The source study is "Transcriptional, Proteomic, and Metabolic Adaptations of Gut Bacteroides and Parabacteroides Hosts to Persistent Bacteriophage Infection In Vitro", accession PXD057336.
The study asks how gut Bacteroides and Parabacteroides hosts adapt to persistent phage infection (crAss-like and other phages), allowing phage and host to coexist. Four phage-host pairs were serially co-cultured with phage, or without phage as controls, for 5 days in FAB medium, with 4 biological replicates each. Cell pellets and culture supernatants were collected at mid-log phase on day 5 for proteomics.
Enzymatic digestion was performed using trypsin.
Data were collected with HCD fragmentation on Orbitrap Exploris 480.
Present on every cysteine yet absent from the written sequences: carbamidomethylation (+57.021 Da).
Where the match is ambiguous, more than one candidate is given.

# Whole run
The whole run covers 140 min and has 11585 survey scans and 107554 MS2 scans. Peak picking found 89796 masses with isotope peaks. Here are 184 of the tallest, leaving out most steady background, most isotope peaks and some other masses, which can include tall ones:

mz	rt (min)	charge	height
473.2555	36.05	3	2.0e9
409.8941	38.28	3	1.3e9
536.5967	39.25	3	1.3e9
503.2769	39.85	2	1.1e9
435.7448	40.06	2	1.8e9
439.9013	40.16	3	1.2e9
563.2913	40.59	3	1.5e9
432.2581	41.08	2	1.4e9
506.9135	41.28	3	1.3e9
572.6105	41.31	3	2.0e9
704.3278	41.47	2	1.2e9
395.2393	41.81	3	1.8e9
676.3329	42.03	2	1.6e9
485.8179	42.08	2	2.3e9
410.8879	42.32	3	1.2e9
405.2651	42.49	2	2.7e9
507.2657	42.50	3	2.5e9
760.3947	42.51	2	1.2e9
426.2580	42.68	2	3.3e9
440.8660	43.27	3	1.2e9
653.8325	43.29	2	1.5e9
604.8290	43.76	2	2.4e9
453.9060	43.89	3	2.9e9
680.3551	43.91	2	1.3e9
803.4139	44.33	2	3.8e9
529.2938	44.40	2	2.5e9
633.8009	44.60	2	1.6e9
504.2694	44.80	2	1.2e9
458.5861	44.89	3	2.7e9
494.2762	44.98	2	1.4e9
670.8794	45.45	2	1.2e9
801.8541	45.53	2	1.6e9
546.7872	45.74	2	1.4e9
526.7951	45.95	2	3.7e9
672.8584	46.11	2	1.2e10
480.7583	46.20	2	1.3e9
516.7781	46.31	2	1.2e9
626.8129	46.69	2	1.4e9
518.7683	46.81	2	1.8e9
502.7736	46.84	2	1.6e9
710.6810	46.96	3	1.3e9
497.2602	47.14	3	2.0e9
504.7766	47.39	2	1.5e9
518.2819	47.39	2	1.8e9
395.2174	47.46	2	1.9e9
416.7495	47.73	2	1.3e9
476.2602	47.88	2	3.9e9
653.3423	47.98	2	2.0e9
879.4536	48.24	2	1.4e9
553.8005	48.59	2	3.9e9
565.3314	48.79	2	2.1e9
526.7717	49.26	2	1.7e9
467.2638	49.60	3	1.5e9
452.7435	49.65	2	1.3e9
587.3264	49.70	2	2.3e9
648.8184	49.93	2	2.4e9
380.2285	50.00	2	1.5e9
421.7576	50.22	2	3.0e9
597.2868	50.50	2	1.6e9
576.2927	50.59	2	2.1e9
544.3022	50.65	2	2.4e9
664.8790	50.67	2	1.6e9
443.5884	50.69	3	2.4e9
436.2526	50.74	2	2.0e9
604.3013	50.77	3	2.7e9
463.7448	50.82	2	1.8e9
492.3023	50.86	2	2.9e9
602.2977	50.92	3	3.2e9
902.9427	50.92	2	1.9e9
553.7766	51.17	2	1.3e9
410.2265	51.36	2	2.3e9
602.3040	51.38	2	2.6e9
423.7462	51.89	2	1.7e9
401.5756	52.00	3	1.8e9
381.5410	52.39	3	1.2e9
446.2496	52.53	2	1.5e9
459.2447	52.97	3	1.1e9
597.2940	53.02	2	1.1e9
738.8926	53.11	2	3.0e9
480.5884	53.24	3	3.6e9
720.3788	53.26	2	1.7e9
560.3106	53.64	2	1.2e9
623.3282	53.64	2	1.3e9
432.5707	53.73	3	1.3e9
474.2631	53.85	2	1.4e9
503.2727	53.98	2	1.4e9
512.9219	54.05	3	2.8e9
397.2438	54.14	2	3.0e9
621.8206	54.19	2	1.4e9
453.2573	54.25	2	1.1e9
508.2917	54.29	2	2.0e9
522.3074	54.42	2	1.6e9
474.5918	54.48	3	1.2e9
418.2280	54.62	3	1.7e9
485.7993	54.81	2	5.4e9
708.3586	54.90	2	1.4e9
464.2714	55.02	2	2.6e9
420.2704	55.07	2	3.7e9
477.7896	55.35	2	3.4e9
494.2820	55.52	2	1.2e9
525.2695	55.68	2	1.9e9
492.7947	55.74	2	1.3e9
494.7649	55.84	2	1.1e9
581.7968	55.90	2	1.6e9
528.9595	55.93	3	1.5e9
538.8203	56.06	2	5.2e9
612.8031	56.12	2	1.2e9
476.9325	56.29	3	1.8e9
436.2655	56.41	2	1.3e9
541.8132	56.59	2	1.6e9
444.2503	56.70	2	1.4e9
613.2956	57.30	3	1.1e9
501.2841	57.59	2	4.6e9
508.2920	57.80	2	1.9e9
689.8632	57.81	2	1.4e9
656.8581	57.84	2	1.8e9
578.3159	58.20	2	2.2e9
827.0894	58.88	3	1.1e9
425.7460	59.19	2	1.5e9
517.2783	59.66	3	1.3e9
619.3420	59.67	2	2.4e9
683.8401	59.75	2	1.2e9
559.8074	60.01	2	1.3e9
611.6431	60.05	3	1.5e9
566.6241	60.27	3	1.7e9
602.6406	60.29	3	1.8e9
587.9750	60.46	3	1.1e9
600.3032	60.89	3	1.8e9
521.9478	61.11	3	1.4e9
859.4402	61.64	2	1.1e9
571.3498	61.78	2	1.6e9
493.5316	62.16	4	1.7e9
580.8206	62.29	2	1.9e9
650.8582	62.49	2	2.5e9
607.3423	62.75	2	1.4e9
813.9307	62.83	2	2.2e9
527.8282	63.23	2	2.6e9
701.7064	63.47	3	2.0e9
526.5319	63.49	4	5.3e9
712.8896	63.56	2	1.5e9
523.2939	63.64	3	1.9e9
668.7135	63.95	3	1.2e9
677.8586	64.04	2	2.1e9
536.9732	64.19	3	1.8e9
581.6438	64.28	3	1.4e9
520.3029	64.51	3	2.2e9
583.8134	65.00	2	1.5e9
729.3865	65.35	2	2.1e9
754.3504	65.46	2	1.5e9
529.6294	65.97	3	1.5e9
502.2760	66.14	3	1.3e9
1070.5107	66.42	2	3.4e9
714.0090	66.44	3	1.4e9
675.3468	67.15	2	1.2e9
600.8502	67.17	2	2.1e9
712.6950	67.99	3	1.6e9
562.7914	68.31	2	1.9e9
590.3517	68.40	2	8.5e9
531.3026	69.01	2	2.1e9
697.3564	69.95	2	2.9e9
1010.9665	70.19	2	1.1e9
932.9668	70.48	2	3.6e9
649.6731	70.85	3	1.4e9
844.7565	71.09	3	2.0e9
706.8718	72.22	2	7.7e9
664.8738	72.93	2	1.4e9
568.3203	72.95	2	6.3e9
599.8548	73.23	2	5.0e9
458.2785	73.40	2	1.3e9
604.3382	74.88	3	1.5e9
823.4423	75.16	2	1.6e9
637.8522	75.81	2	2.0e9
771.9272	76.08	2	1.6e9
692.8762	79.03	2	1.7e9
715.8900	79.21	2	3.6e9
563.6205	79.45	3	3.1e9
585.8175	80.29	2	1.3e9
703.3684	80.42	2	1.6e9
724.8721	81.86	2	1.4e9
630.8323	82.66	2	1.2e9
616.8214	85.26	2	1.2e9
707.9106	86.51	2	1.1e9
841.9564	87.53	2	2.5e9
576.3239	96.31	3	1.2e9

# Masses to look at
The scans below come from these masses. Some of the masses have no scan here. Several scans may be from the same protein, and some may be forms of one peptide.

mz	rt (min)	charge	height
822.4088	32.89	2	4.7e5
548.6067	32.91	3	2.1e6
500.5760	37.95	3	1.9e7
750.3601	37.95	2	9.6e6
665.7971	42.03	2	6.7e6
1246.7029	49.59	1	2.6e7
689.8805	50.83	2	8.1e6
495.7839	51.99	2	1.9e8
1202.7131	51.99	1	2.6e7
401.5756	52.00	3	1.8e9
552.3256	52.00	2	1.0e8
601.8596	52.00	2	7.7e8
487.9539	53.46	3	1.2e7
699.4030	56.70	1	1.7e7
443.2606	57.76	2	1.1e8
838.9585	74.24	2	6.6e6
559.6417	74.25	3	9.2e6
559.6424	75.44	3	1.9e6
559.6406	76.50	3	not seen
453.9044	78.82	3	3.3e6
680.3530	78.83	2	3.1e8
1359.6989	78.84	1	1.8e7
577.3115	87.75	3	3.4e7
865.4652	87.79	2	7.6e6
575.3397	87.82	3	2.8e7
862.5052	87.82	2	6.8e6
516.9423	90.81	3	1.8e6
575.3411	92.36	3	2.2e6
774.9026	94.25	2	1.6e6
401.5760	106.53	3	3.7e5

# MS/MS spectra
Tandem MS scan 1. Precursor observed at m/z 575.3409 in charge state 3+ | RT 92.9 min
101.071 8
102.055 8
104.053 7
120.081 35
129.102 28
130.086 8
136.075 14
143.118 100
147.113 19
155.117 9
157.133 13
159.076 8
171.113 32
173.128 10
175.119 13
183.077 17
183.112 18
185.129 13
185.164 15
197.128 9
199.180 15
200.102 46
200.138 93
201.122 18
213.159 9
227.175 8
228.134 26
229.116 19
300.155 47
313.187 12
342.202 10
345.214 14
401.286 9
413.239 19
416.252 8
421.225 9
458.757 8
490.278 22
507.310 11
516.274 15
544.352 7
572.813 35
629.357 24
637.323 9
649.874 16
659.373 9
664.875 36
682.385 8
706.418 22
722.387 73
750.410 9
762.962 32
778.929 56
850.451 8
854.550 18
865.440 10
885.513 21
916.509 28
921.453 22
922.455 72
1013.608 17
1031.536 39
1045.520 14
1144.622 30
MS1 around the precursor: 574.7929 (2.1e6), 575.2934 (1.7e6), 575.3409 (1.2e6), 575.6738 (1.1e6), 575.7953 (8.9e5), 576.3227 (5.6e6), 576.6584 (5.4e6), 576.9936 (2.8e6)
Peak labels:
  101.071 imm(Q)
  175.119 y1
  183.077 b2-NH3
  200.102 b2
  313.187 b3
  401.286 y3
  507.310 y9^2
  649.874 y12^2
  706.418 y13^2
  762.962 y14^2
  885.513 y8
  1013.608 y9
Likeliest peptide: AQLLDAVKDANAIIIR, strong
From: 3-phosphoglycerate dehydrogenase (DWX27_20815, A0A3E4KRG3, Bacteroides intestinalis)

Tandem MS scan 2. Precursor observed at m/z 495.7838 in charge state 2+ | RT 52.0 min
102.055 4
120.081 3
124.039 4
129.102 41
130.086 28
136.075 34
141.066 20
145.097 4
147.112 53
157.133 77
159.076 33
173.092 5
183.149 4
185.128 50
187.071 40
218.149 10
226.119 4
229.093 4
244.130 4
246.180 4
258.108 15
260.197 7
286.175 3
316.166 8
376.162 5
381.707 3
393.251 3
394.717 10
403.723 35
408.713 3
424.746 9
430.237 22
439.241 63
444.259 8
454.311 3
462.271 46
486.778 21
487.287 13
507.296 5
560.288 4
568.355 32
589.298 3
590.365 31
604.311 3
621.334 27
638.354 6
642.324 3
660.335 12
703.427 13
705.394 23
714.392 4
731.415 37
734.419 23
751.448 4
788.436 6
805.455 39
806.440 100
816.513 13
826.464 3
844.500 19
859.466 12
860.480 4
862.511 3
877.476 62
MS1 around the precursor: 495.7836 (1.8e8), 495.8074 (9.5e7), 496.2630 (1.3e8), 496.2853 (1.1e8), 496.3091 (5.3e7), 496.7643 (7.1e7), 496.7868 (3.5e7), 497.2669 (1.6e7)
Peak labels:
  120.081 imm(F)
  129.102 y1-H2O
  130.086 y1-NH3
  145.097 int. AT-CO
  147.112 y1
  157.133 a2
  173.092 int. AT
  185.128 b2
  218.149 y2
  244.130 int. DK
  286.175 b3
  316.166 int. PFA
  394.717 y7-H2O^2
  403.723 y7^2
  430.237 y8-H2O^2
  439.241 y8^2
  444.259 y4-H2O
  462.271 y4
  486.778 precursor-H2O^2
  590.365 y5
  705.394 y6
  788.436 y7-H2O
  806.440 y7
  859.466 y8-H2O
  877.476 y8
Likeliest peptide: IATDKPFAK, very strong
From: 3-phosphoglycerate dehydrogenase (DWX27_20815, A0A3E4KRG3, Bacteroides intestinalis)

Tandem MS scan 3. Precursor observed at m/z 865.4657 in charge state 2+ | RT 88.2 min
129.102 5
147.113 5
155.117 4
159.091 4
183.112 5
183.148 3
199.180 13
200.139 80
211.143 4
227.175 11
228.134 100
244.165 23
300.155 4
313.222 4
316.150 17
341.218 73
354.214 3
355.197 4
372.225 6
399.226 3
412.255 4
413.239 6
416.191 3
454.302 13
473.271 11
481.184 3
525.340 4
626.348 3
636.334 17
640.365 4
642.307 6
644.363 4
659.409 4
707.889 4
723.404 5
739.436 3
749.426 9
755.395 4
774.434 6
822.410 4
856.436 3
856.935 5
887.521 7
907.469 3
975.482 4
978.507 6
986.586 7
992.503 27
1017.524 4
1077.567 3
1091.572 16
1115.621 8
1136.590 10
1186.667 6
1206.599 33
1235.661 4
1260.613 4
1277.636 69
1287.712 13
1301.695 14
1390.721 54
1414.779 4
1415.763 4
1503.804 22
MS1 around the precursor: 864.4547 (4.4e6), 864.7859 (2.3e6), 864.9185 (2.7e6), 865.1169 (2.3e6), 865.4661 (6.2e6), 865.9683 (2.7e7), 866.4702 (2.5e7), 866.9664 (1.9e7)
Peak labels:
  129.102 y1-H2O
  147.113 y1
  316.150 b3
  659.409 y6
  707.889 y13^2
  774.434 y7
  887.521 y8
  986.586 y9
  1115.621 y10
  1186.667 y11
  1301.695 y12
  1414.779 y13
Likeliest peptide: SDIIDAEVLDAAKELK, strong
From: 3-phosphoglycerate dehydrogenase (DWX27_20815, A0A3E4KRG3, Bacteroides intestinalis)

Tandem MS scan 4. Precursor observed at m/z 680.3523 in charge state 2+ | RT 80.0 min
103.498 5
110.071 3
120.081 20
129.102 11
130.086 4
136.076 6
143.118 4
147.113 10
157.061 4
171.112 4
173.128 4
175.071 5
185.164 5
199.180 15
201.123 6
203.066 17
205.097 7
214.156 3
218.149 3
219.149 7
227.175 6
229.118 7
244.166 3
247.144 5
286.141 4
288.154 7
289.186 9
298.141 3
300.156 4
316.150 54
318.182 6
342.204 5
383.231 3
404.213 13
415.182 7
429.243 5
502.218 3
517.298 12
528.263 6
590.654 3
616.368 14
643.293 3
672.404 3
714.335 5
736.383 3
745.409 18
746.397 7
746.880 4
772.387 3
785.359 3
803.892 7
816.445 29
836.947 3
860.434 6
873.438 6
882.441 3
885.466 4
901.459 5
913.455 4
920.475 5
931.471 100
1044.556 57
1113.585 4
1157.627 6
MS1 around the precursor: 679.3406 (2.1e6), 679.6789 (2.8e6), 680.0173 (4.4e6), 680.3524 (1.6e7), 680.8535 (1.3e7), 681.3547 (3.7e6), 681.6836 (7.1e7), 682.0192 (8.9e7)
Compared with scan 3, this peptide measures about 370.23 Da lighter. Shared peaks include scan 3's b3 and y1. Shifted by that mass: scan 3's y6 to 289.186 (y3 here), y7 to 404.213 (y4 here), y8 to 517.298 (y5 here), y9 to 616.368 (y6 here), y10 to 745.409 (y7 here).
Peak labels:
  129.102 y1-H2O
  130.086 y1-NH3
  147.113 y1
  175.071 a2
  199.180 int. II-CO
  201.123 y2-NH3
  203.066 b2
  218.149 y2
  227.175 int. II
  229.118 int. DI
  288.154 a3
  289.186 y3
  298.141 b3-H2O
  300.156 int. IDA
  316.150 b3
  342.204 int. DII
  404.213 y4
  415.182 int. DAEV
  517.298 y5
  616.368 y6
  745.409 y7
  816.445 y8
  913.455 y9-H2O
  931.471 y9
  1044.556 y10
Likeliest peptide: SDIIDAEVLDAAK, very strong
From: 3-phosphoglycerate dehydrogenase (DWX27_20815, A0A3E4KRG3, Bacteroides intestinalis)

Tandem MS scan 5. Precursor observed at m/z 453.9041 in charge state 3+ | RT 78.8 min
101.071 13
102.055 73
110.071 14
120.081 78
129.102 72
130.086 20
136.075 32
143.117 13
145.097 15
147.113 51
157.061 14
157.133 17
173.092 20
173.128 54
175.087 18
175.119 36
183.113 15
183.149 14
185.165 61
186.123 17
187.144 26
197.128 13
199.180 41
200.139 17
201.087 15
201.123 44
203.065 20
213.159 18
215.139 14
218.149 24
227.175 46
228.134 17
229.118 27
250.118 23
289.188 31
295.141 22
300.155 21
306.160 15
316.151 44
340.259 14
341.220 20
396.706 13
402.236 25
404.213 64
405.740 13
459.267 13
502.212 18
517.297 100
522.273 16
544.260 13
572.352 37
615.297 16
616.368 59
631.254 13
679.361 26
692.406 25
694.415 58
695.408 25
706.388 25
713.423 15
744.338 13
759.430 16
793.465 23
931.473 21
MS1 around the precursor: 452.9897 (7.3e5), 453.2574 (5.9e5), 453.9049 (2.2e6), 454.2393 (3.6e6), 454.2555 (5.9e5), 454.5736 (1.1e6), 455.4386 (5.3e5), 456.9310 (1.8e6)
The same neutral mass as scan 4, at another charge. Recurring here: scan 4's b3, y1, y2, y3, y4, y5, y6 and y9.
Peak labels:
  102.055 imm(E)
  129.102 y1-H2O
  130.086 y1-NH3
  145.097 y3^2
  147.113 y1
  200.139 y2-H2O
  201.123 y2-NH3
  203.065 b2
  218.149 y2
  289.188 y3
  300.155 int. IDA
  316.151 b3
  404.213 y4
  517.297 y5
  544.260 b5
  615.297 b6
  616.368 y6
  744.338 b7
  931.473 y9
Likeliest peptide: SDIIDAEVLDAAK, very strong
From: 3-phosphoglycerate dehydrogenase (DWX27_20815, A0A3E4KRG3, Bacteroides intestinalis)

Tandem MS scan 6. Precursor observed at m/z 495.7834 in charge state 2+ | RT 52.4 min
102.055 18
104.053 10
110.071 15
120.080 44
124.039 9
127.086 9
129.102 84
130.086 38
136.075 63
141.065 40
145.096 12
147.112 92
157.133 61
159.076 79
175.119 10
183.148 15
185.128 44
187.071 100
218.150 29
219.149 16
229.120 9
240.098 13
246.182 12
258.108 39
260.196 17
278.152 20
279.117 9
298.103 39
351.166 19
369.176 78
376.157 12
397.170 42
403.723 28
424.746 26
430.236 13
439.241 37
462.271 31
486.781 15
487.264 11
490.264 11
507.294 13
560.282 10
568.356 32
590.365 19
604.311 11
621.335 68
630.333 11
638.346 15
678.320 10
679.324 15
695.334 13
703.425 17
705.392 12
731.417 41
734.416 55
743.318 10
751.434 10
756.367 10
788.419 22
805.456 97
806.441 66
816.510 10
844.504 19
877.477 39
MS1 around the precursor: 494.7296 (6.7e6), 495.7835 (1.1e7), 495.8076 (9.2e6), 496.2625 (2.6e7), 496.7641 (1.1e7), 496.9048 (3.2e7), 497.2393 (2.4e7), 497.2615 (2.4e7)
The same precursor as scan 2 and at about the same time. The peaks in common include that scan's y2, y4, y5, y6, y7, y7^2, y8 and y8^2.
Peak labels:
  120.080 imm(F)
  129.102 y1-H2O
  130.086 y1-NH3
  147.112 y1
  157.133 a2
  185.128 b2
  218.150 y2
  403.723 y7^2
  430.236 y8-H2O^2
  439.241 y8^2
  462.271 y4
  486.781 precursor-H2O^2
  590.365 y5
  705.392 y6
  806.441 y7
  877.477 y8
Likeliest peptide: IATDKPFAK, very strong
From: 3-phosphoglycerate dehydrogenase (DWX27_20815, A0A3E4KRG3, Bacteroides intestinalis)

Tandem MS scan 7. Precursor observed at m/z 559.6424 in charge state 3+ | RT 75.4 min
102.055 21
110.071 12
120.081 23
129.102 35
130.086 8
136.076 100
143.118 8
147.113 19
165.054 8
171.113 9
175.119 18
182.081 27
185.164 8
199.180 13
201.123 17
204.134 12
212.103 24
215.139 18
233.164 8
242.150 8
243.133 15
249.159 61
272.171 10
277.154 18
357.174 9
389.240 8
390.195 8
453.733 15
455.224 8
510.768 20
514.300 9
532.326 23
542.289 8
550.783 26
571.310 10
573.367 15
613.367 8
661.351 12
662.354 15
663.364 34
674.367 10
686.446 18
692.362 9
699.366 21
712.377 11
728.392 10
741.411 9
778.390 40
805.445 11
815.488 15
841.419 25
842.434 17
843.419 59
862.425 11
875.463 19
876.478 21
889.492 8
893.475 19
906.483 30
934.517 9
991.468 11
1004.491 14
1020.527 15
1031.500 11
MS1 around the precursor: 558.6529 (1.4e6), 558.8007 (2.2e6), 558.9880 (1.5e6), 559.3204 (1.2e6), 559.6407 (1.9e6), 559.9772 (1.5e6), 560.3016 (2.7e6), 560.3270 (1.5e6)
Peak labels:
  102.055 imm(E)
  129.102 y1-H2O
  130.086 y1-NH3
  136.076 imm(Y)
  147.113 y1
  277.154 b5-H2O^2
  389.240 y3
  571.310 b5
  573.367 y5
  686.446 y6
  699.366 b7
  815.488 y7
  862.425 b8
  991.468 b9
Likeliest peptide: KEIEAAGYELALLEK, very strong
From: 3-phosphoglycerate dehydrogenase (DWX27_20815, A0A3E4KRG3, Bacteroides intestinalis)

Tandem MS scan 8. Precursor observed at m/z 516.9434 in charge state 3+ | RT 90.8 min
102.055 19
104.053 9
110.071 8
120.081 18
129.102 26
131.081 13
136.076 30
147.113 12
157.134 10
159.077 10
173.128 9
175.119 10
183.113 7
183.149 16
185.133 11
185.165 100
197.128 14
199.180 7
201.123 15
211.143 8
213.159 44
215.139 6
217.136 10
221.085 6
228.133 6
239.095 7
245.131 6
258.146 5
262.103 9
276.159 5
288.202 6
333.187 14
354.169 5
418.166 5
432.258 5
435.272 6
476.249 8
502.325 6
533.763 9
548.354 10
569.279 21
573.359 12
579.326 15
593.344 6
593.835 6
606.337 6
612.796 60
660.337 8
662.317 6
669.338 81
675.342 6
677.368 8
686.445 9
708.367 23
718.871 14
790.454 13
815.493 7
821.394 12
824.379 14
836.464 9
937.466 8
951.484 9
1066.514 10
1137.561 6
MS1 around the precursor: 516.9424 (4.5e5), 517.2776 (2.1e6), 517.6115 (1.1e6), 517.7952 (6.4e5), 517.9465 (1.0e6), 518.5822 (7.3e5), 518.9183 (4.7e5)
Compared with scan 7, the neutral mass is about 128.10 Da lighter. Recurring here: that scan's y1, y5, y6 and y7.
Peak labels:
  102.055 a1
  129.102 y1-H2O
  136.076 imm(Y)
  147.113 y1
  215.139 a2
  258.146 y2-H2O
  276.159 y2
  354.169 b3-H2O
  502.325 y4
  573.359 y5
  686.445 y6
  815.493 y7
Likeliest peptide: EIEAAGYELALLEK, strong
From: 3-phosphoglycerate dehydrogenase (DWX27_20815, A0A3E4KRG3, Bacteroides intestinalis)
Likely co-fragmented peptide: LVLSADDKEFVGTR, 3+, precursor 517.28. Ions: y1 175.119, b2 213.159, y3 333.187, y4 432.258, y5 579.326, y6 708.367, y7 836.464, y9 1066.514, y10 1137.561

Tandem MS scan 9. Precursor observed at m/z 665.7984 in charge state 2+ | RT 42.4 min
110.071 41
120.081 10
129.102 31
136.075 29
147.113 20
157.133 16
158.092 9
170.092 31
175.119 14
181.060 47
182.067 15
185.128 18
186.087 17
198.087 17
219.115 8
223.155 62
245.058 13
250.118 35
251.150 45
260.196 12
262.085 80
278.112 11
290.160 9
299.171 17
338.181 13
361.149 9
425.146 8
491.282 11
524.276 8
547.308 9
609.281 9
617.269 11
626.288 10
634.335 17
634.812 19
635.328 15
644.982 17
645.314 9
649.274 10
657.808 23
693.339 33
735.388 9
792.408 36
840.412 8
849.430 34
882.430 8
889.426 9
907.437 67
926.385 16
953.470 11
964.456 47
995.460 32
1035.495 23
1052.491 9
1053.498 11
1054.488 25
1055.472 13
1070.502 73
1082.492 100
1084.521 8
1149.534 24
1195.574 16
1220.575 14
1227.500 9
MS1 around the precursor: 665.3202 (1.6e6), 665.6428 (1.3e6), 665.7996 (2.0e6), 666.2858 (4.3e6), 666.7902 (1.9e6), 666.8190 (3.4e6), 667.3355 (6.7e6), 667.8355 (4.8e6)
Peak labels:
  129.102 y1-H2O
  136.075 imm(Y)
  147.113 y1
  198.087 b2-CH4SO
  245.058 b2-NH3
  260.196 y2
  262.085 b2
  361.149 b3-CH4SO
  425.146 b3
  547.308 y5
  634.335 y6
  735.388 y7
  792.408 y8
  889.426 y9-NH3
  1052.491 y10-NH3
  1053.498 y10-NH3 M+1
Likeliest peptide: NM[+15.9949]YNGTSGTELK, very strong
From: 3-phosphoglycerate dehydrogenase (DWX27_20815, A0A3E4KRG3, Bacteroides intestinalis)

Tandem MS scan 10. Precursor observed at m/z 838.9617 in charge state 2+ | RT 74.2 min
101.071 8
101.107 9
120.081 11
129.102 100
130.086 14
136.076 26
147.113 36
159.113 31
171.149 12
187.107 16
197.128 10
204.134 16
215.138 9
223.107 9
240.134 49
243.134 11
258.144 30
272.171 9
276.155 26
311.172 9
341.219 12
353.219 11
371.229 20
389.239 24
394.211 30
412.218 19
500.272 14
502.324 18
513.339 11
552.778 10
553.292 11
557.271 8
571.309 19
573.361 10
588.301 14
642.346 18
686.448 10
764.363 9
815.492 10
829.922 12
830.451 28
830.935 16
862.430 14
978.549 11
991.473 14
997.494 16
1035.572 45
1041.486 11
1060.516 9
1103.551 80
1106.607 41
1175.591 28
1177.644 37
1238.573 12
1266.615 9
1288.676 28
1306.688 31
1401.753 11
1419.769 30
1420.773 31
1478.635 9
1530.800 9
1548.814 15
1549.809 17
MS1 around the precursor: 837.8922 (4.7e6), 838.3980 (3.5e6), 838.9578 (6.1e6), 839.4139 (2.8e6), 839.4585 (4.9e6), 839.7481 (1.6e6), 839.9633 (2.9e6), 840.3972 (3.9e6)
The same neutral mass as scan 7, in a different charge state. Recurring here: that scan's b5, b8, b9, y1, y3, y5, y6 and y7.
Peak labels:
  101.107 a1
  129.102 y1-H2O
  130.086 y1-NH3
  136.076 imm(Y)
  147.113 y1
  215.138 int. EI-CO
  240.134 b2-H2O
  243.134 int. EI
  258.144 b2
  276.155 y2
  353.219 b3-H2O
  371.229 b3
  389.239 y3
  500.272 b4
  502.324 y4
  552.778 b10^2
  571.309 b5
  573.361 y5
  588.301 b11^2
  642.346 b6
  686.448 y6
  815.492 y7
  830.451 precursor-NH3^2
  862.430 b8
  978.549 y8
  991.473 b9
  1035.572 y9
  1106.607 y10
  1175.591 b11
  1177.644 y11
  1288.676 b12
  1306.688 y12
  1401.753 b13
  1419.769 y13
  1420.773 y13 M+1
  1530.800 b14
  1548.814 y14
  1549.809 y14 M+1
Likeliest peptide: KEIEAAGYELALLEK, very strong
From: 3-phosphoglycerate dehydrogenase (DWX27_20815, A0A3E4KRG3, Bacteroides intestinalis)

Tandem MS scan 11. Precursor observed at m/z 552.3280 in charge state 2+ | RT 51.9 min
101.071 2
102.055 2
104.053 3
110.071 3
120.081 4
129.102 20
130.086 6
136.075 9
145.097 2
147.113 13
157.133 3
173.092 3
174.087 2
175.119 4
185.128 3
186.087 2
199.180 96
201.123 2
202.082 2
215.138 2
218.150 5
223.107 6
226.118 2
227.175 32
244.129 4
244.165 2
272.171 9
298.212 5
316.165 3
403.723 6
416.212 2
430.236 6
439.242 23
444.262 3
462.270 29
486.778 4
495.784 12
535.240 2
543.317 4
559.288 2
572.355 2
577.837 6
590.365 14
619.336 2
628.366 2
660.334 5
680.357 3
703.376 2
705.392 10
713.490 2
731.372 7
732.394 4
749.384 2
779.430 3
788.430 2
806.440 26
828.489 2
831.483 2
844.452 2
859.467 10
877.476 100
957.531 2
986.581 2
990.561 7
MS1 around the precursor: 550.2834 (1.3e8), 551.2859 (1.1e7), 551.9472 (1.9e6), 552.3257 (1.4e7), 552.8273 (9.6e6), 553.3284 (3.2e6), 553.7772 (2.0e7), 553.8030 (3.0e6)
Compared with scan 2, this peptide measures about 113.09 Da heavier. The two peak together, so the shorter may have broken off the longer in the ion source. Recurring here: that scan's y2, y4, y5, y6, y7, y7^2, y8 and y8^2. Shifted by that mass: scan 2's b2 to 298.212 (b3 here).
Peak labels:
  120.081 imm(F)
  129.102 y1-H2O
  130.086 y1-NH3
  145.097 int. AT-CO
  147.113 y1
  157.133 int. IA-CO
  173.092 int. AT
  185.128 int. IA
  199.180 a2
  201.123 y2-NH3
  218.150 y2
  227.175 b2
  244.129 int. DK
  298.212 b3
  316.165 int. PFA
  403.723 y7^2
  416.212 int. ATDK
  430.236 y8-H2O^2
  439.242 y8^2
  444.262 y4-H2O
  462.270 y4
  486.778 y9-H2O^2
  495.784 y9^2
  543.317 precursor-H2O^2
  590.365 y5
  705.392 y6
  788.430 y7-H2O
  806.440 y7
  859.467 y8-H2O
  877.476 y8
  957.531 b9
  990.561 y9
Likeliest peptide: LIATDKPFAK, very strong
From: 3-phosphoglycerate dehydrogenase (DWX27_20815, A0A3E4KRG3, Bacteroides intestinalis)

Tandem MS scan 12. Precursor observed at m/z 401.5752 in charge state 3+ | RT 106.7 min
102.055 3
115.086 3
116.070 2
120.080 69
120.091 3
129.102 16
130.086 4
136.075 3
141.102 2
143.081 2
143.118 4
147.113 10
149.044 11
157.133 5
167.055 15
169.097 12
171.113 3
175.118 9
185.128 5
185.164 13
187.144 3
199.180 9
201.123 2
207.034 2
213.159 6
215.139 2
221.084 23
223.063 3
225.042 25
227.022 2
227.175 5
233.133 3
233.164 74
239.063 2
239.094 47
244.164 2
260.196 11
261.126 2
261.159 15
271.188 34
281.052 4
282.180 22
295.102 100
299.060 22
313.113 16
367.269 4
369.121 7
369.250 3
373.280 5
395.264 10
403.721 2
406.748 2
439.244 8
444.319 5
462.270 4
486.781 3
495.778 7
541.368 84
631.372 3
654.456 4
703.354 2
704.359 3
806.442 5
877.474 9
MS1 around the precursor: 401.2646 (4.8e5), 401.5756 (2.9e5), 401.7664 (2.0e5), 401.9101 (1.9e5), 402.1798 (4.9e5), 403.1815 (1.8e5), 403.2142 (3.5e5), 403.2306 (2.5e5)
Against scan 11, this peptide measures about 99.06 Da heavier. Recurring here: that scan's y1, y4, y7, y7^2, y8, y8^2 and y9^2.
Peak labels:
  120.080 imm(F)
  129.102 y1-H2O
  130.086 y1-NH3
  147.113 y1
  185.164 a2
  201.123 y2-NH3
  213.159 b2
  403.721 y7^2
  439.244 y8^2
  462.270 y4
  486.781 y9-H2O^2
  495.778 y9^2
  806.442 y7
  877.474 y8
Likeliest peptide: VLIATDKPFAK, very strong
From: 3-phosphoglycerate dehydrogenase (DWX27_20815, A0A3E4KRG3, Bacteroides intestinalis)

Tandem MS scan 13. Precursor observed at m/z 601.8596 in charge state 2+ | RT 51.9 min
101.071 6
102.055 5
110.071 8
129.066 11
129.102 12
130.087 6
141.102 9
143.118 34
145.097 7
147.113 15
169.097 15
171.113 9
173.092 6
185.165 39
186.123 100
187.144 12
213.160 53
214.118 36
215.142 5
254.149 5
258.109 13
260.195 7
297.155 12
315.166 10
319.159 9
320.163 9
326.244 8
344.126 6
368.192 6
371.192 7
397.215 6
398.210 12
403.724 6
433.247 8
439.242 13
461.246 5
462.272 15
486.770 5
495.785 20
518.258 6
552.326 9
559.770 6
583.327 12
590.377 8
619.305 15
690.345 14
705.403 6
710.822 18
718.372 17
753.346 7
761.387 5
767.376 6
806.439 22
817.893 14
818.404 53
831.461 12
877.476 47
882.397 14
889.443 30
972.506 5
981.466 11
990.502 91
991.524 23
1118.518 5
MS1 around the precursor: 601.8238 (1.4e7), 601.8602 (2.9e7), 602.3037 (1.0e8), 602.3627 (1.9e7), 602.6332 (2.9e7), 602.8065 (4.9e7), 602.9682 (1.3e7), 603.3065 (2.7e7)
The same neutral mass as scan 12, in a different charge state, but 55 min earlier. The peaks in common include scan 12's b2, y1, y4, y7, y7^2, y8, y8^2 and y9^2.
Peak labels:
  129.102 y1-H2O
  130.087 y1-NH3
  147.113 y1
  185.165 a2
  213.160 b2
  326.244 b3
  403.724 y7^2
  439.242 y8^2
  462.272 y4
  495.785 y9^2
  552.326 y10^2
  806.439 y7
  877.476 y8
Likeliest peptide: VLIATDKPFAK, very strong
From: 3-phosphoglycerate dehydrogenase (DWX27_20815, A0A3E4KRG3, Bacteroides intestinalis)
Likely co-fragmented peptide: GAELLVTGGEQK, 2+, precursor 601.32. Ions: b2 129.066, b3 258.109, b4 371.192, y5 518.258, y6 619.305, y7 718.372, y8 831.461

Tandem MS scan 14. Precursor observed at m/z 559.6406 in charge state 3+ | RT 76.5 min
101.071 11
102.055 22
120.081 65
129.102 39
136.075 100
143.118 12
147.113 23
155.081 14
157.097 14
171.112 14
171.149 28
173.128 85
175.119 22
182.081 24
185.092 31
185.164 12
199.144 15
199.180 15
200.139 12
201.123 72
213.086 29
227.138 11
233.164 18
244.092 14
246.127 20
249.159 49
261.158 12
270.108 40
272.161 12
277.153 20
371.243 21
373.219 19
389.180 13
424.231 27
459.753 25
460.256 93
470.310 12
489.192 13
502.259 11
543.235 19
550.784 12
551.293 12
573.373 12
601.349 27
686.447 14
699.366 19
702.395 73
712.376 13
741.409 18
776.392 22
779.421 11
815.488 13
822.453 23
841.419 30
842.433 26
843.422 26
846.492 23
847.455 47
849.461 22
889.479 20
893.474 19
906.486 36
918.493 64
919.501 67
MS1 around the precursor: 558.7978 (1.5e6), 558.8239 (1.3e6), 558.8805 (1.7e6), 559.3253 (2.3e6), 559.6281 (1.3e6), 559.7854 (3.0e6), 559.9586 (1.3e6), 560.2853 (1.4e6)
The same precursor as scan 7. Shared peaks include scan 7's b7, y1, y6 and y7.
Peak labels:
  102.055 imm(E)
  129.102 y1-H2O
  136.075 imm(Y)
  147.113 y1
  277.153 b5-H2O^2
  686.447 y6
  699.366 b7
  815.488 y7
Likeliest peptide: KEIEAAGYELALLEK, strong
From: 3-phosphoglycerate dehydrogenase (DWX27_20815, A0A3E4KRG3, Bacteroides intestinalis)
Likely co-fragmented peptide: DPGFTMVPVR, 2+, precursor 559.78. Ions: y1 175.119, b2 213.086, b3 270.108, y3 371.243, y4 470.310, y5 601.349, y6 702.395, y7 849.461, y8 906.486

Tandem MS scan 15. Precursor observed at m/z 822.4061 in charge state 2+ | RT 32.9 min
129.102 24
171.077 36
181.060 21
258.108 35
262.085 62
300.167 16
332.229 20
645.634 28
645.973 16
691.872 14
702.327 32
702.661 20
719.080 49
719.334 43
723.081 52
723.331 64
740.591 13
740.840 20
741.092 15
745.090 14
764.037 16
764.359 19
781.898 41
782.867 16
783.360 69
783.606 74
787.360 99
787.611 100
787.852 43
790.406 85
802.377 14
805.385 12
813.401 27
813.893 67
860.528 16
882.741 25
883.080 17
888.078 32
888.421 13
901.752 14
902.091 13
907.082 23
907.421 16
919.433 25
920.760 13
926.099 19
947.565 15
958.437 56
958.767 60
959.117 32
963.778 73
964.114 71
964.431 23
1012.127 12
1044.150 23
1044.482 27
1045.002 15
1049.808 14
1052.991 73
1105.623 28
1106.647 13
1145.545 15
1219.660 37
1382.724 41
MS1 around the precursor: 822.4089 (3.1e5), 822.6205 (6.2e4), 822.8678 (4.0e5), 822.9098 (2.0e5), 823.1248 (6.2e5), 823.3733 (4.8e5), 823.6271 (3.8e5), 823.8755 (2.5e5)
Against scan 9, the neutral mass is about 313.22 Da heavier. Recurring here: that scan's b2. Shifted by that mass: that scan's y5 to 860.528 (y8 here), y6 to 947.565 (y9 here), y8 to 1105.623 (y11 here).
Peak labels:
  129.102 y1-H2O
  262.085 b2
  332.229 y3
  691.872 y13^2
  740.840 b14-NH3^2
  790.406 precursor-CH4SO^2
  813.401 precursor-H2O^2
  813.893 precursor-NH3^2
  860.528 y8
  947.565 y9
  1105.623 y11
  1219.660 y12
  1382.724 y13
Likeliest peptide: NM[+15.9949]YNGTSGTELKGKK, strong
From: 3-phosphoglycerate dehydrogenase (DWX27_20815, A0A3E4KRG3, Bacteroides intestinalis)

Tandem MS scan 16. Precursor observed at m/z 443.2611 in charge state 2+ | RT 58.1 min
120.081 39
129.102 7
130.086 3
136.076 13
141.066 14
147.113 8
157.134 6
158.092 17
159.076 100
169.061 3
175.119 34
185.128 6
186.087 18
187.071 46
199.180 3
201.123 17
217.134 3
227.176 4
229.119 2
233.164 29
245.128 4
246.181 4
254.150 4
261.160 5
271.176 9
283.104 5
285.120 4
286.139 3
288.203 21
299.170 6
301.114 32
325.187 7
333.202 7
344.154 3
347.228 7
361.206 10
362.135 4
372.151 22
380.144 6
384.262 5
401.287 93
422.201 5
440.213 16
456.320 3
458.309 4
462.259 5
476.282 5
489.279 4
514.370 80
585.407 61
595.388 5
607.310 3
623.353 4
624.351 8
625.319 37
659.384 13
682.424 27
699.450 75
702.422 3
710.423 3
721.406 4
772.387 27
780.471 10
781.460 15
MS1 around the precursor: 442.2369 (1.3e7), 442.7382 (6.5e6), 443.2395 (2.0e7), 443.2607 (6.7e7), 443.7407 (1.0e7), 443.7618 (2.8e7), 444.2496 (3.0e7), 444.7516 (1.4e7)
Peak labels:
  157.134 int. AI-CO
  158.092 y1-NH3
  159.076 a2
  169.061 b2-H2O
  175.119 y1
  185.128 int. AI
  186.087 int. AN
  187.071 b2
  199.180 int. II-CO
  227.176 int. II
  271.176 y2-NH3
  283.104 b3-H2O
  288.203 y2
  299.170 int. NAI
  301.114 b3
  344.154 a4
  372.151 b4
  384.262 y3-NH3
  401.287 y3
  514.370 y4
  585.407 y5
  682.424 y6-NH3
  699.450 y6
Likeliest peptide: DANAIIIR, very strong
From: 3-phosphoglycerate dehydrogenase (DWX27_20815, A0A3E4KRG3, Bacteroides intestinalis)
Likely co-fragmented peptide: LFYDTVK, 2+, precursor 443.24. Ions: y1 147.113, y2 246.181, b2 261.160, y3 347.228, y4 462.259, y5 625.319, y6 772.387

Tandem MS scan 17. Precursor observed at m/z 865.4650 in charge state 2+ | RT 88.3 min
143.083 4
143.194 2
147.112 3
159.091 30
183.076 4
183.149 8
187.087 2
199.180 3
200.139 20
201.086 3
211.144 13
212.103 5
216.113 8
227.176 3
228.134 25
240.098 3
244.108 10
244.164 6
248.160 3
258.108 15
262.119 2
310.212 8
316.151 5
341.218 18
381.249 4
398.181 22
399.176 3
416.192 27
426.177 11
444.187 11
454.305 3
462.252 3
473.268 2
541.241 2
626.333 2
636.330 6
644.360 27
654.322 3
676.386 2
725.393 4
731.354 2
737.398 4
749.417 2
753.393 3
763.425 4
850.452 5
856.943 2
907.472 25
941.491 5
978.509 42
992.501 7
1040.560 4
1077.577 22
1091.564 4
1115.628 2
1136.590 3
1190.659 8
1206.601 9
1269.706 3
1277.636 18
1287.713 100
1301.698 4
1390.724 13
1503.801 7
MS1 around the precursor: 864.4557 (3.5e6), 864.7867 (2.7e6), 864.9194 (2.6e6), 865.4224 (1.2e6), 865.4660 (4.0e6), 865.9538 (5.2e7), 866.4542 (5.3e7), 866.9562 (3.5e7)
The same precursor as scan 3 and at about the same time. Recurring here: scan 3's b3, y1, y10 and y12.
Peak labels:
  147.112 y1
  316.151 b3
  856.943 precursor-NH3^2
  1115.628 y10
  1301.698 y12
Likeliest peptide: SDIIDAEVLDAAKELK, strong
From: 3-phosphoglycerate dehydrogenase (DWX27_20815, A0A3E4KRG3, Bacteroides intestinalis)
Likely co-fragmented peptide: EAGWPLVAGSSTLDVTK, 2+, precursor 865.95. Ions: b2 201.086, y2 248.160, b3 258.108, b4 444.187, y4 462.252, b5 541.241, b6 654.322, y6 676.386, b7 753.393, y7 763.425, y8 850.452, y9 907.472, y10 978.509, y11 1077.577, y12 1190.659, y13 1287.713

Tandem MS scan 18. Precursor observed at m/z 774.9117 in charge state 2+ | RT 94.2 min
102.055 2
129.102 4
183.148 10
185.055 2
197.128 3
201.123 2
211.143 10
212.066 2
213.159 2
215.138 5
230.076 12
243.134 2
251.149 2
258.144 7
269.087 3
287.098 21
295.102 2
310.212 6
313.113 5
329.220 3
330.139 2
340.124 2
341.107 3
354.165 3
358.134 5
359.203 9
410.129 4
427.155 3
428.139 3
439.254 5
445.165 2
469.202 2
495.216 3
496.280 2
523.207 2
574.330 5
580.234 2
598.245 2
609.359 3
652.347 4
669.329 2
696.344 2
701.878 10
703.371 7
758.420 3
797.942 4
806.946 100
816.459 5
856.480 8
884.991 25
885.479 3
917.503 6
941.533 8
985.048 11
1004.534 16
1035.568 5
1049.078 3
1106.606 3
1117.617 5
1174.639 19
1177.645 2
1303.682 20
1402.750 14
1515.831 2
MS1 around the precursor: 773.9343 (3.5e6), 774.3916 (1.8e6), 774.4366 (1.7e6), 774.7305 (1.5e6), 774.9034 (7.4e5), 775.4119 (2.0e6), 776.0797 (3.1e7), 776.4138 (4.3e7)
Relative to scan 10, this peptide measures about 128.10 Da lighter. Recurring here: scan 10's y9, y10 and y11. Moved by the same mass: scan 10's b3 to 243.134 (b2 here).
Peak labels:
  102.055 a1
  129.102 y1-H2O
  215.138 a2
  243.134 b2
  258.144 y2-H2O
  354.165 b3-H2O
  701.878 y13-NH3^2
  1035.568 y9
  1106.606 y10
  1177.645 y11
  1402.750 y13-NH3
Likeliest peptide: EIEAAGYELALLEK, strong
From: 3-phosphoglycerate dehydrogenase (DWX27_20815, A0A3E4KRG3, Bacteroides intestinalis)

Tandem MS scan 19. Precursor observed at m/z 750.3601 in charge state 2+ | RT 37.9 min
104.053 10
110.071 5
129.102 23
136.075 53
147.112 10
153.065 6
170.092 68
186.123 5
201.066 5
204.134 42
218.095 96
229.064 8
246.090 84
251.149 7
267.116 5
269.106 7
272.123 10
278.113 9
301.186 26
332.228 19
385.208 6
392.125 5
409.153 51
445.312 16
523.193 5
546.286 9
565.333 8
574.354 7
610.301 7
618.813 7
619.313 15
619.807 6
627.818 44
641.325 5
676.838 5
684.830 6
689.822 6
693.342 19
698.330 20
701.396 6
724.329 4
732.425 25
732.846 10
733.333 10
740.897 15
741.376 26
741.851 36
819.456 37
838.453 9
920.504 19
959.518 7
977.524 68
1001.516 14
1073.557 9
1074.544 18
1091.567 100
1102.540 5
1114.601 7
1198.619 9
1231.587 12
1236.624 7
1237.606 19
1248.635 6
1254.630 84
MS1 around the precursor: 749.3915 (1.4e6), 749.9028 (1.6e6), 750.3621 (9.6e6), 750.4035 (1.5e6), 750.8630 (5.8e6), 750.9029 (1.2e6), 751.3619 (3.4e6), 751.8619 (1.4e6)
Peak labels:
  104.053 imm(M)
  129.102 y1-H2O
  136.075 imm(Y)
  147.112 y1
  186.123 y2-H2O
  204.134 y2
  218.095 a2
  229.064 b2-NH3
  246.090 b2
  278.113 int. YN
  332.228 y3
  392.125 b3-NH3
  409.153 b3
  445.312 y4
  523.193 b4
  546.286 y11^2
  574.354 y5
  618.813 y12-H2O^2
  627.818 y12^2
  684.830 y13-NH3^2
  693.342 y13^2
  732.425 y7
  741.851 precursor-NH3^2
  819.456 y8
  920.504 y9
  959.518 y10-H2O
  977.524 y10
  1073.557 y11-H2O
  1074.544 y11-NH3
  1091.567 y11
  1236.624 y12-H2O
  1237.606 y12-NH3
  1254.630 y12
Likeliest peptide: NMYNGTSGTELKGK, very strong
From: 3-phosphoglycerate dehydrogenase (DWX27_20815, A0A3E4KRG3, Bacteroides intestinalis)
Likely co-fragmented peptide: EAALLYHSQGKPGK, 2+, precursor 749.90. Ions: b3 272.123, y3 301.186, b4 385.208, y7 701.396, y8 838.453, y9 1001.516, y10 1114.601, b11 1198.619

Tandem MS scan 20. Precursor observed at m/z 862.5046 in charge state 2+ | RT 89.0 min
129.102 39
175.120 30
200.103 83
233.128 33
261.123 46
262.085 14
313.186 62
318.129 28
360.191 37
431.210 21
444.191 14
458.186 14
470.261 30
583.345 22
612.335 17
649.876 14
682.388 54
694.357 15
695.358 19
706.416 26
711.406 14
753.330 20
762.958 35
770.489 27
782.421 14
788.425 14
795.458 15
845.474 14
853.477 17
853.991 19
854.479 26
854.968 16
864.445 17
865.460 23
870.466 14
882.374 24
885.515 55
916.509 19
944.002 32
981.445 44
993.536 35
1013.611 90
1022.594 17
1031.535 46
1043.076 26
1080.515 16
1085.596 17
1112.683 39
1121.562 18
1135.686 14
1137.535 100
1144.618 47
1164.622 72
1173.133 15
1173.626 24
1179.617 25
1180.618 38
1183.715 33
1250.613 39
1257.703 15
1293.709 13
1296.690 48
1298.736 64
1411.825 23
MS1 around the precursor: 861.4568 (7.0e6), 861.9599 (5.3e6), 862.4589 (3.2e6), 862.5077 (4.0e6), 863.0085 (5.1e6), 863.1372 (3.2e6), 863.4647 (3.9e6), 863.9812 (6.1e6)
Same neutral mass as scan 1, at another charge, but 4 min earlier. Recurring here: that scan's b2, b3, y1, y8, y9, y12^2, y13^2 and y14^2.
Peak labels:
  175.120 y1
  200.103 b2
  313.186 b3
  470.261 int. QLLD
  612.335 b6
  649.876 y12^2
  706.416 y13^2
  711.406 b7
  762.958 y14^2
  770.489 y7
  853.991 precursor-NH3^2
  885.515 y8
  1013.611 y9
  1112.683 y10
  1183.715 y11
  1298.736 y12
  1411.825 y13
Likeliest peptide: AQLLDAVKDANAIIIR, very strong
From: 3-phosphoglycerate dehydrogenase (DWX27_20815, A0A3E4KRG3, Bacteroides intestinalis)
Likely co-fragmented peptide: GTDTTIGVVEGMQFDR, 2+, precursor 863.41. Ions: y6 753.330, y7 882.374, y8 981.445, y9 1080.515, y10 1137.535, y11 1250.613

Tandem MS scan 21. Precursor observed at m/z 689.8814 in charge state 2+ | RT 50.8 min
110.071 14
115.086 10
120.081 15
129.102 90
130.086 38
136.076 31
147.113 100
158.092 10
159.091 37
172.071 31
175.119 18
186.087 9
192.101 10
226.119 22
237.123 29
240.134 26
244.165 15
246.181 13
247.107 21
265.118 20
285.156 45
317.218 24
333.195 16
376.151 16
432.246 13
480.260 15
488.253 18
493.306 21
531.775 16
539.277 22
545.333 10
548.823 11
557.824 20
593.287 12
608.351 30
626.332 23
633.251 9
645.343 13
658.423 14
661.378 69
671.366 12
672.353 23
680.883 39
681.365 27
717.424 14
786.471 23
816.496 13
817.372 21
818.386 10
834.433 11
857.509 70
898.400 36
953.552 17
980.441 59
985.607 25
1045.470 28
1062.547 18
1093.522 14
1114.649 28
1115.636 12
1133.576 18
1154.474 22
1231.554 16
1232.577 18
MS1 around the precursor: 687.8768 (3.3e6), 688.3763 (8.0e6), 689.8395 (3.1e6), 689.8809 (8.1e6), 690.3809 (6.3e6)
Peak labels:
  129.102 y1-H2O
  130.086 y1-NH3
  136.076 imm(Y)
  147.113 y1
  237.123 a2
  246.181 y2
  247.107 b2-H2O
  265.118 b2
  317.218 y3
  376.151 b3-H2O
  432.246 y4
  493.306 y9^2
  531.775 b9^2
  545.333 y5
  548.823 y10-H2O^2
  557.824 y10^2
  593.287 b5
  608.351 y11^2
  658.423 y6
  680.883 precursor-H2O^2
  681.365 precursor-NH3^2
  786.471 y7
  834.433 b7
  857.509 y8
  985.607 y9
  1062.547 b9
  1114.649 y10
  1133.576 b10
Likeliest peptide: YTEKAQLLDAVK, very strong
From: 3-phosphoglycerate dehydrogenase (DWX27_20815, A0A3E4KRG3, Bacteroides intestinalis)

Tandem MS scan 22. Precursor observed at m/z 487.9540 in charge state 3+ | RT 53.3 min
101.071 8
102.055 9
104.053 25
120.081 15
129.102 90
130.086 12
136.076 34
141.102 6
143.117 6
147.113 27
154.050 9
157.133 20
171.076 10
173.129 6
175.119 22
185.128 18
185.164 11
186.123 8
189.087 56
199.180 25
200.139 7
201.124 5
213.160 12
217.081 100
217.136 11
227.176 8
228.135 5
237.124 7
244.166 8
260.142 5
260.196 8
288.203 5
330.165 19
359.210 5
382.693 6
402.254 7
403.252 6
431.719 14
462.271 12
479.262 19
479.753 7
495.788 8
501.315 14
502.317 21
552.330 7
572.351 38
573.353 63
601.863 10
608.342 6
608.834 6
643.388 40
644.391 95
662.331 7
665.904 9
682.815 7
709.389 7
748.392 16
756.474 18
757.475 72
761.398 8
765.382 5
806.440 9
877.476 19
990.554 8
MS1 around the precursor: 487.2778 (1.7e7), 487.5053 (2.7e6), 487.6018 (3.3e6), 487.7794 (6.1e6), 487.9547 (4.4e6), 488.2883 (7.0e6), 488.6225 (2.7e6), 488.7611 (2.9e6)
Against scan 13, this peptide measures about 259.14 Da heavier. Shared peaks include scan 13's y1, y4, y7, y8, y9^2 and y10^2.
Peak labels:
  104.053 imm(M)
  120.081 imm(F)
  129.102 y1-H2O
  130.086 y1-NH3
  147.113 y1
  200.139 y2-H2O
  201.124 y2-NH3
  228.135 b4-NH3^2
  260.142 b2
  359.210 b3
  462.271 y4
  495.788 y9^2
  552.330 y10^2
  601.863 y11^2
  665.904 y12^2
  757.475 b7
  806.440 y7
  877.476 y8
  990.554 y9
Likeliest peptide: MKVLIATDKPFAK, very strong
From: 3-phosphoglycerate dehydrogenase (DWX27_20815, A0A3E4KRG3, Bacteroides intestinalis)
Likely co-fragmented peptide: SELAAVNIR, 2+, precursor 486.78. Ions: y1 175.119, b2 217.081, y2 288.203, b3 330.165, y4 501.315, y5 572.351, y6 643.388, y7 756.474

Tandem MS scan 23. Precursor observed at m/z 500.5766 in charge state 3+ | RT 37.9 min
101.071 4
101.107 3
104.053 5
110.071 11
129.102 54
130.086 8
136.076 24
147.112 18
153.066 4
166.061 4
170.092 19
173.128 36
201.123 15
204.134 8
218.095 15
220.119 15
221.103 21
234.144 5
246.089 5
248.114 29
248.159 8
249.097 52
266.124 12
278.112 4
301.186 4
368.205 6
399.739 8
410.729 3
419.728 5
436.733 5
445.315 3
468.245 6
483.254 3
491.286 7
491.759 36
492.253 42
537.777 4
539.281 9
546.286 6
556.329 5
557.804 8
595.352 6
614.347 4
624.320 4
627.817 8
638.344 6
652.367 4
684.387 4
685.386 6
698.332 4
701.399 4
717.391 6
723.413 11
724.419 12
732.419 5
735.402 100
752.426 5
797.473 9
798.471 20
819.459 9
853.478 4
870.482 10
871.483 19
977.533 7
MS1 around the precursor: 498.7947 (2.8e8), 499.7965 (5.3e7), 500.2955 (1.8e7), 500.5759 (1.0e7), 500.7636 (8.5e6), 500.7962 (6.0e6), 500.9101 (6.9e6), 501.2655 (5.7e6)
Same neutral mass as scan 19, at another charge and at about the same time. The peaks in common include that scan's y1, y2, y4, y7, y8, y10, y11^2 and y12^2.
Peak labels:
  101.107 imm(K)
  104.053 imm(M)
  129.102 y1-H2O
  130.086 y1-NH3
  136.076 imm(Y)
  147.112 y1
  204.134 y2
  218.095 a2
  246.089 b2
  445.315 y4
  537.777 y11-NH3^2
  546.286 y11^2
  627.817 y12^2
  732.419 y7
  819.459 y8
  977.533 y10
Likeliest peptide: NMYNGTSGTELKGK, very strong
From: 3-phosphoglycerate dehydrogenase (DWX27_20815, A0A3E4KRG3, Bacteroides intestinalis)
Likely co-fragmented peptide: KFGAPHITK, 2+, precursor 499.79. Ions: y2 248.159, y5 595.352, b6 638.344, y7 723.413, y8 870.482

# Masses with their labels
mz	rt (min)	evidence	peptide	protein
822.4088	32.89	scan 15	NM[+15.9949]YNGTSGTELKGKK	3-phosphoglycerate dehydrogenase (A0A3E4KRG3)
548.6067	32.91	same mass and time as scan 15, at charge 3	NM[+15.9949]YNGTSGTELKGKK	3-phosphoglycerate dehydrogenase (A0A3E4KRG3)
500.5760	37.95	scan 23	NMYNGTSGTELKGK	3-phosphoglycerate dehydrogenase (A0A3E4KRG3)
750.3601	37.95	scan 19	NMYNGTSGTELKGK	3-phosphoglycerate dehydrogenase (A0A3E4KRG3)
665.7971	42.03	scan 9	NM[+15.9949]YNGTSGTELK	3-phosphoglycerate dehydrogenase (A0A3E4KRG3)
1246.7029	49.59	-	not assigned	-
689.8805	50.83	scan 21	YTEKAQLLDAVK	3-phosphoglycerate dehydrogenase (A0A3E4KRG3)
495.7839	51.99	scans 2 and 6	IATDKPFAK	3-phosphoglycerate dehydrogenase (A0A3E4KRG3)
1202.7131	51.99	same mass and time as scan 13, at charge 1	VLIATDKPFAK	3-phosphoglycerate dehydrogenase (A0A3E4KRG3)
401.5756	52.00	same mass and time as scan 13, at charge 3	VLIATDKPFAK	3-phosphoglycerate dehydrogenase (A0A3E4KRG3)
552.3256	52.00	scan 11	LIATDKPFAK	3-phosphoglycerate dehydrogenase (A0A3E4KRG3)
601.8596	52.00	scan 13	VLIATDKPFAK	3-phosphoglycerate dehydrogenase (A0A3E4KRG3)
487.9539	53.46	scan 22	MKVLIATDKPFAK	3-phosphoglycerate dehydrogenase (A0A3E4KRG3)
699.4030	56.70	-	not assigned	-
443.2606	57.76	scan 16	DANAIIIR	3-phosphoglycerate dehydrogenase (A0A3E4KRG3)
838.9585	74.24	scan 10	KEIEAAGYELALLEK	3-phosphoglycerate dehydrogenase (A0A3E4KRG3)
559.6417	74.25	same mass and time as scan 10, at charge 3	KEIEAAGYELALLEK	3-phosphoglycerate dehydrogenase (A0A3E4KRG3)
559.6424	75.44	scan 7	KEIEAAGYELALLEK	3-phosphoglycerate dehydrogenase (A0A3E4KRG3)
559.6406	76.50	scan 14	KEIEAAGYELALLEK	3-phosphoglycerate dehydrogenase (A0A3E4KRG3)
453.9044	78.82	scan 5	SDIIDAEVLDAAK	3-phosphoglycerate dehydrogenase (A0A3E4KRG3)
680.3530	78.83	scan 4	SDIIDAEVLDAAK	3-phosphoglycerate dehydrogenase (A0A3E4KRG3)
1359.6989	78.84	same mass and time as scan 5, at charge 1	SDIIDAEVLDAAK	3-phosphoglycerate dehydrogenase (A0A3E4KRG3)
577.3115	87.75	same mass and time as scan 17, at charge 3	SDIIDAEVLDAAKELK	3-phosphoglycerate dehydrogenase (A0A3E4KRG3)
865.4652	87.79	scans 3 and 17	SDIIDAEVLDAAKELK	3-phosphoglycerate dehydrogenase (A0A3E4KRG3)
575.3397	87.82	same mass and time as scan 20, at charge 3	AQLLDAVKDANAIIIR	3-phosphoglycerate dehydrogenase (A0A3E4KRG3)
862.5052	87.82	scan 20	AQLLDAVKDANAIIIR	3-phosphoglycerate dehydrogenase (A0A3E4KRG3)
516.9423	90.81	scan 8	EIEAAGYELALLEK	3-phosphoglycerate dehydrogenase (A0A3E4KRG3)
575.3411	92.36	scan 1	AQLLDAVKDANAIIIR	3-phosphoglycerate dehydrogenase (A0A3E4KRG3)
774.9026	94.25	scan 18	EIEAAGYELALLEK	3-phosphoglycerate dehydrogenase (A0A3E4KRG3)
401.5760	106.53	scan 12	VLIATDKPFAK	3-phosphoglycerate dehydrogenase (A0A3E4KRG3)

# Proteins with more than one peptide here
- Scans 1, 2, 3, 4, 5, 6, 7, 8, 9, 10, 11, 12, 13, 14, 15, 16, 17, 18, 19, 20, 21, 22 and 23: 14 peptides of 3-phosphoglycerate dehydrogenase (DWX27_20815, A0A3E4KRG3, Bacteroides intestinalis). These scans cover residues 1-13, 21-71 and 120-134 of its 307 residues.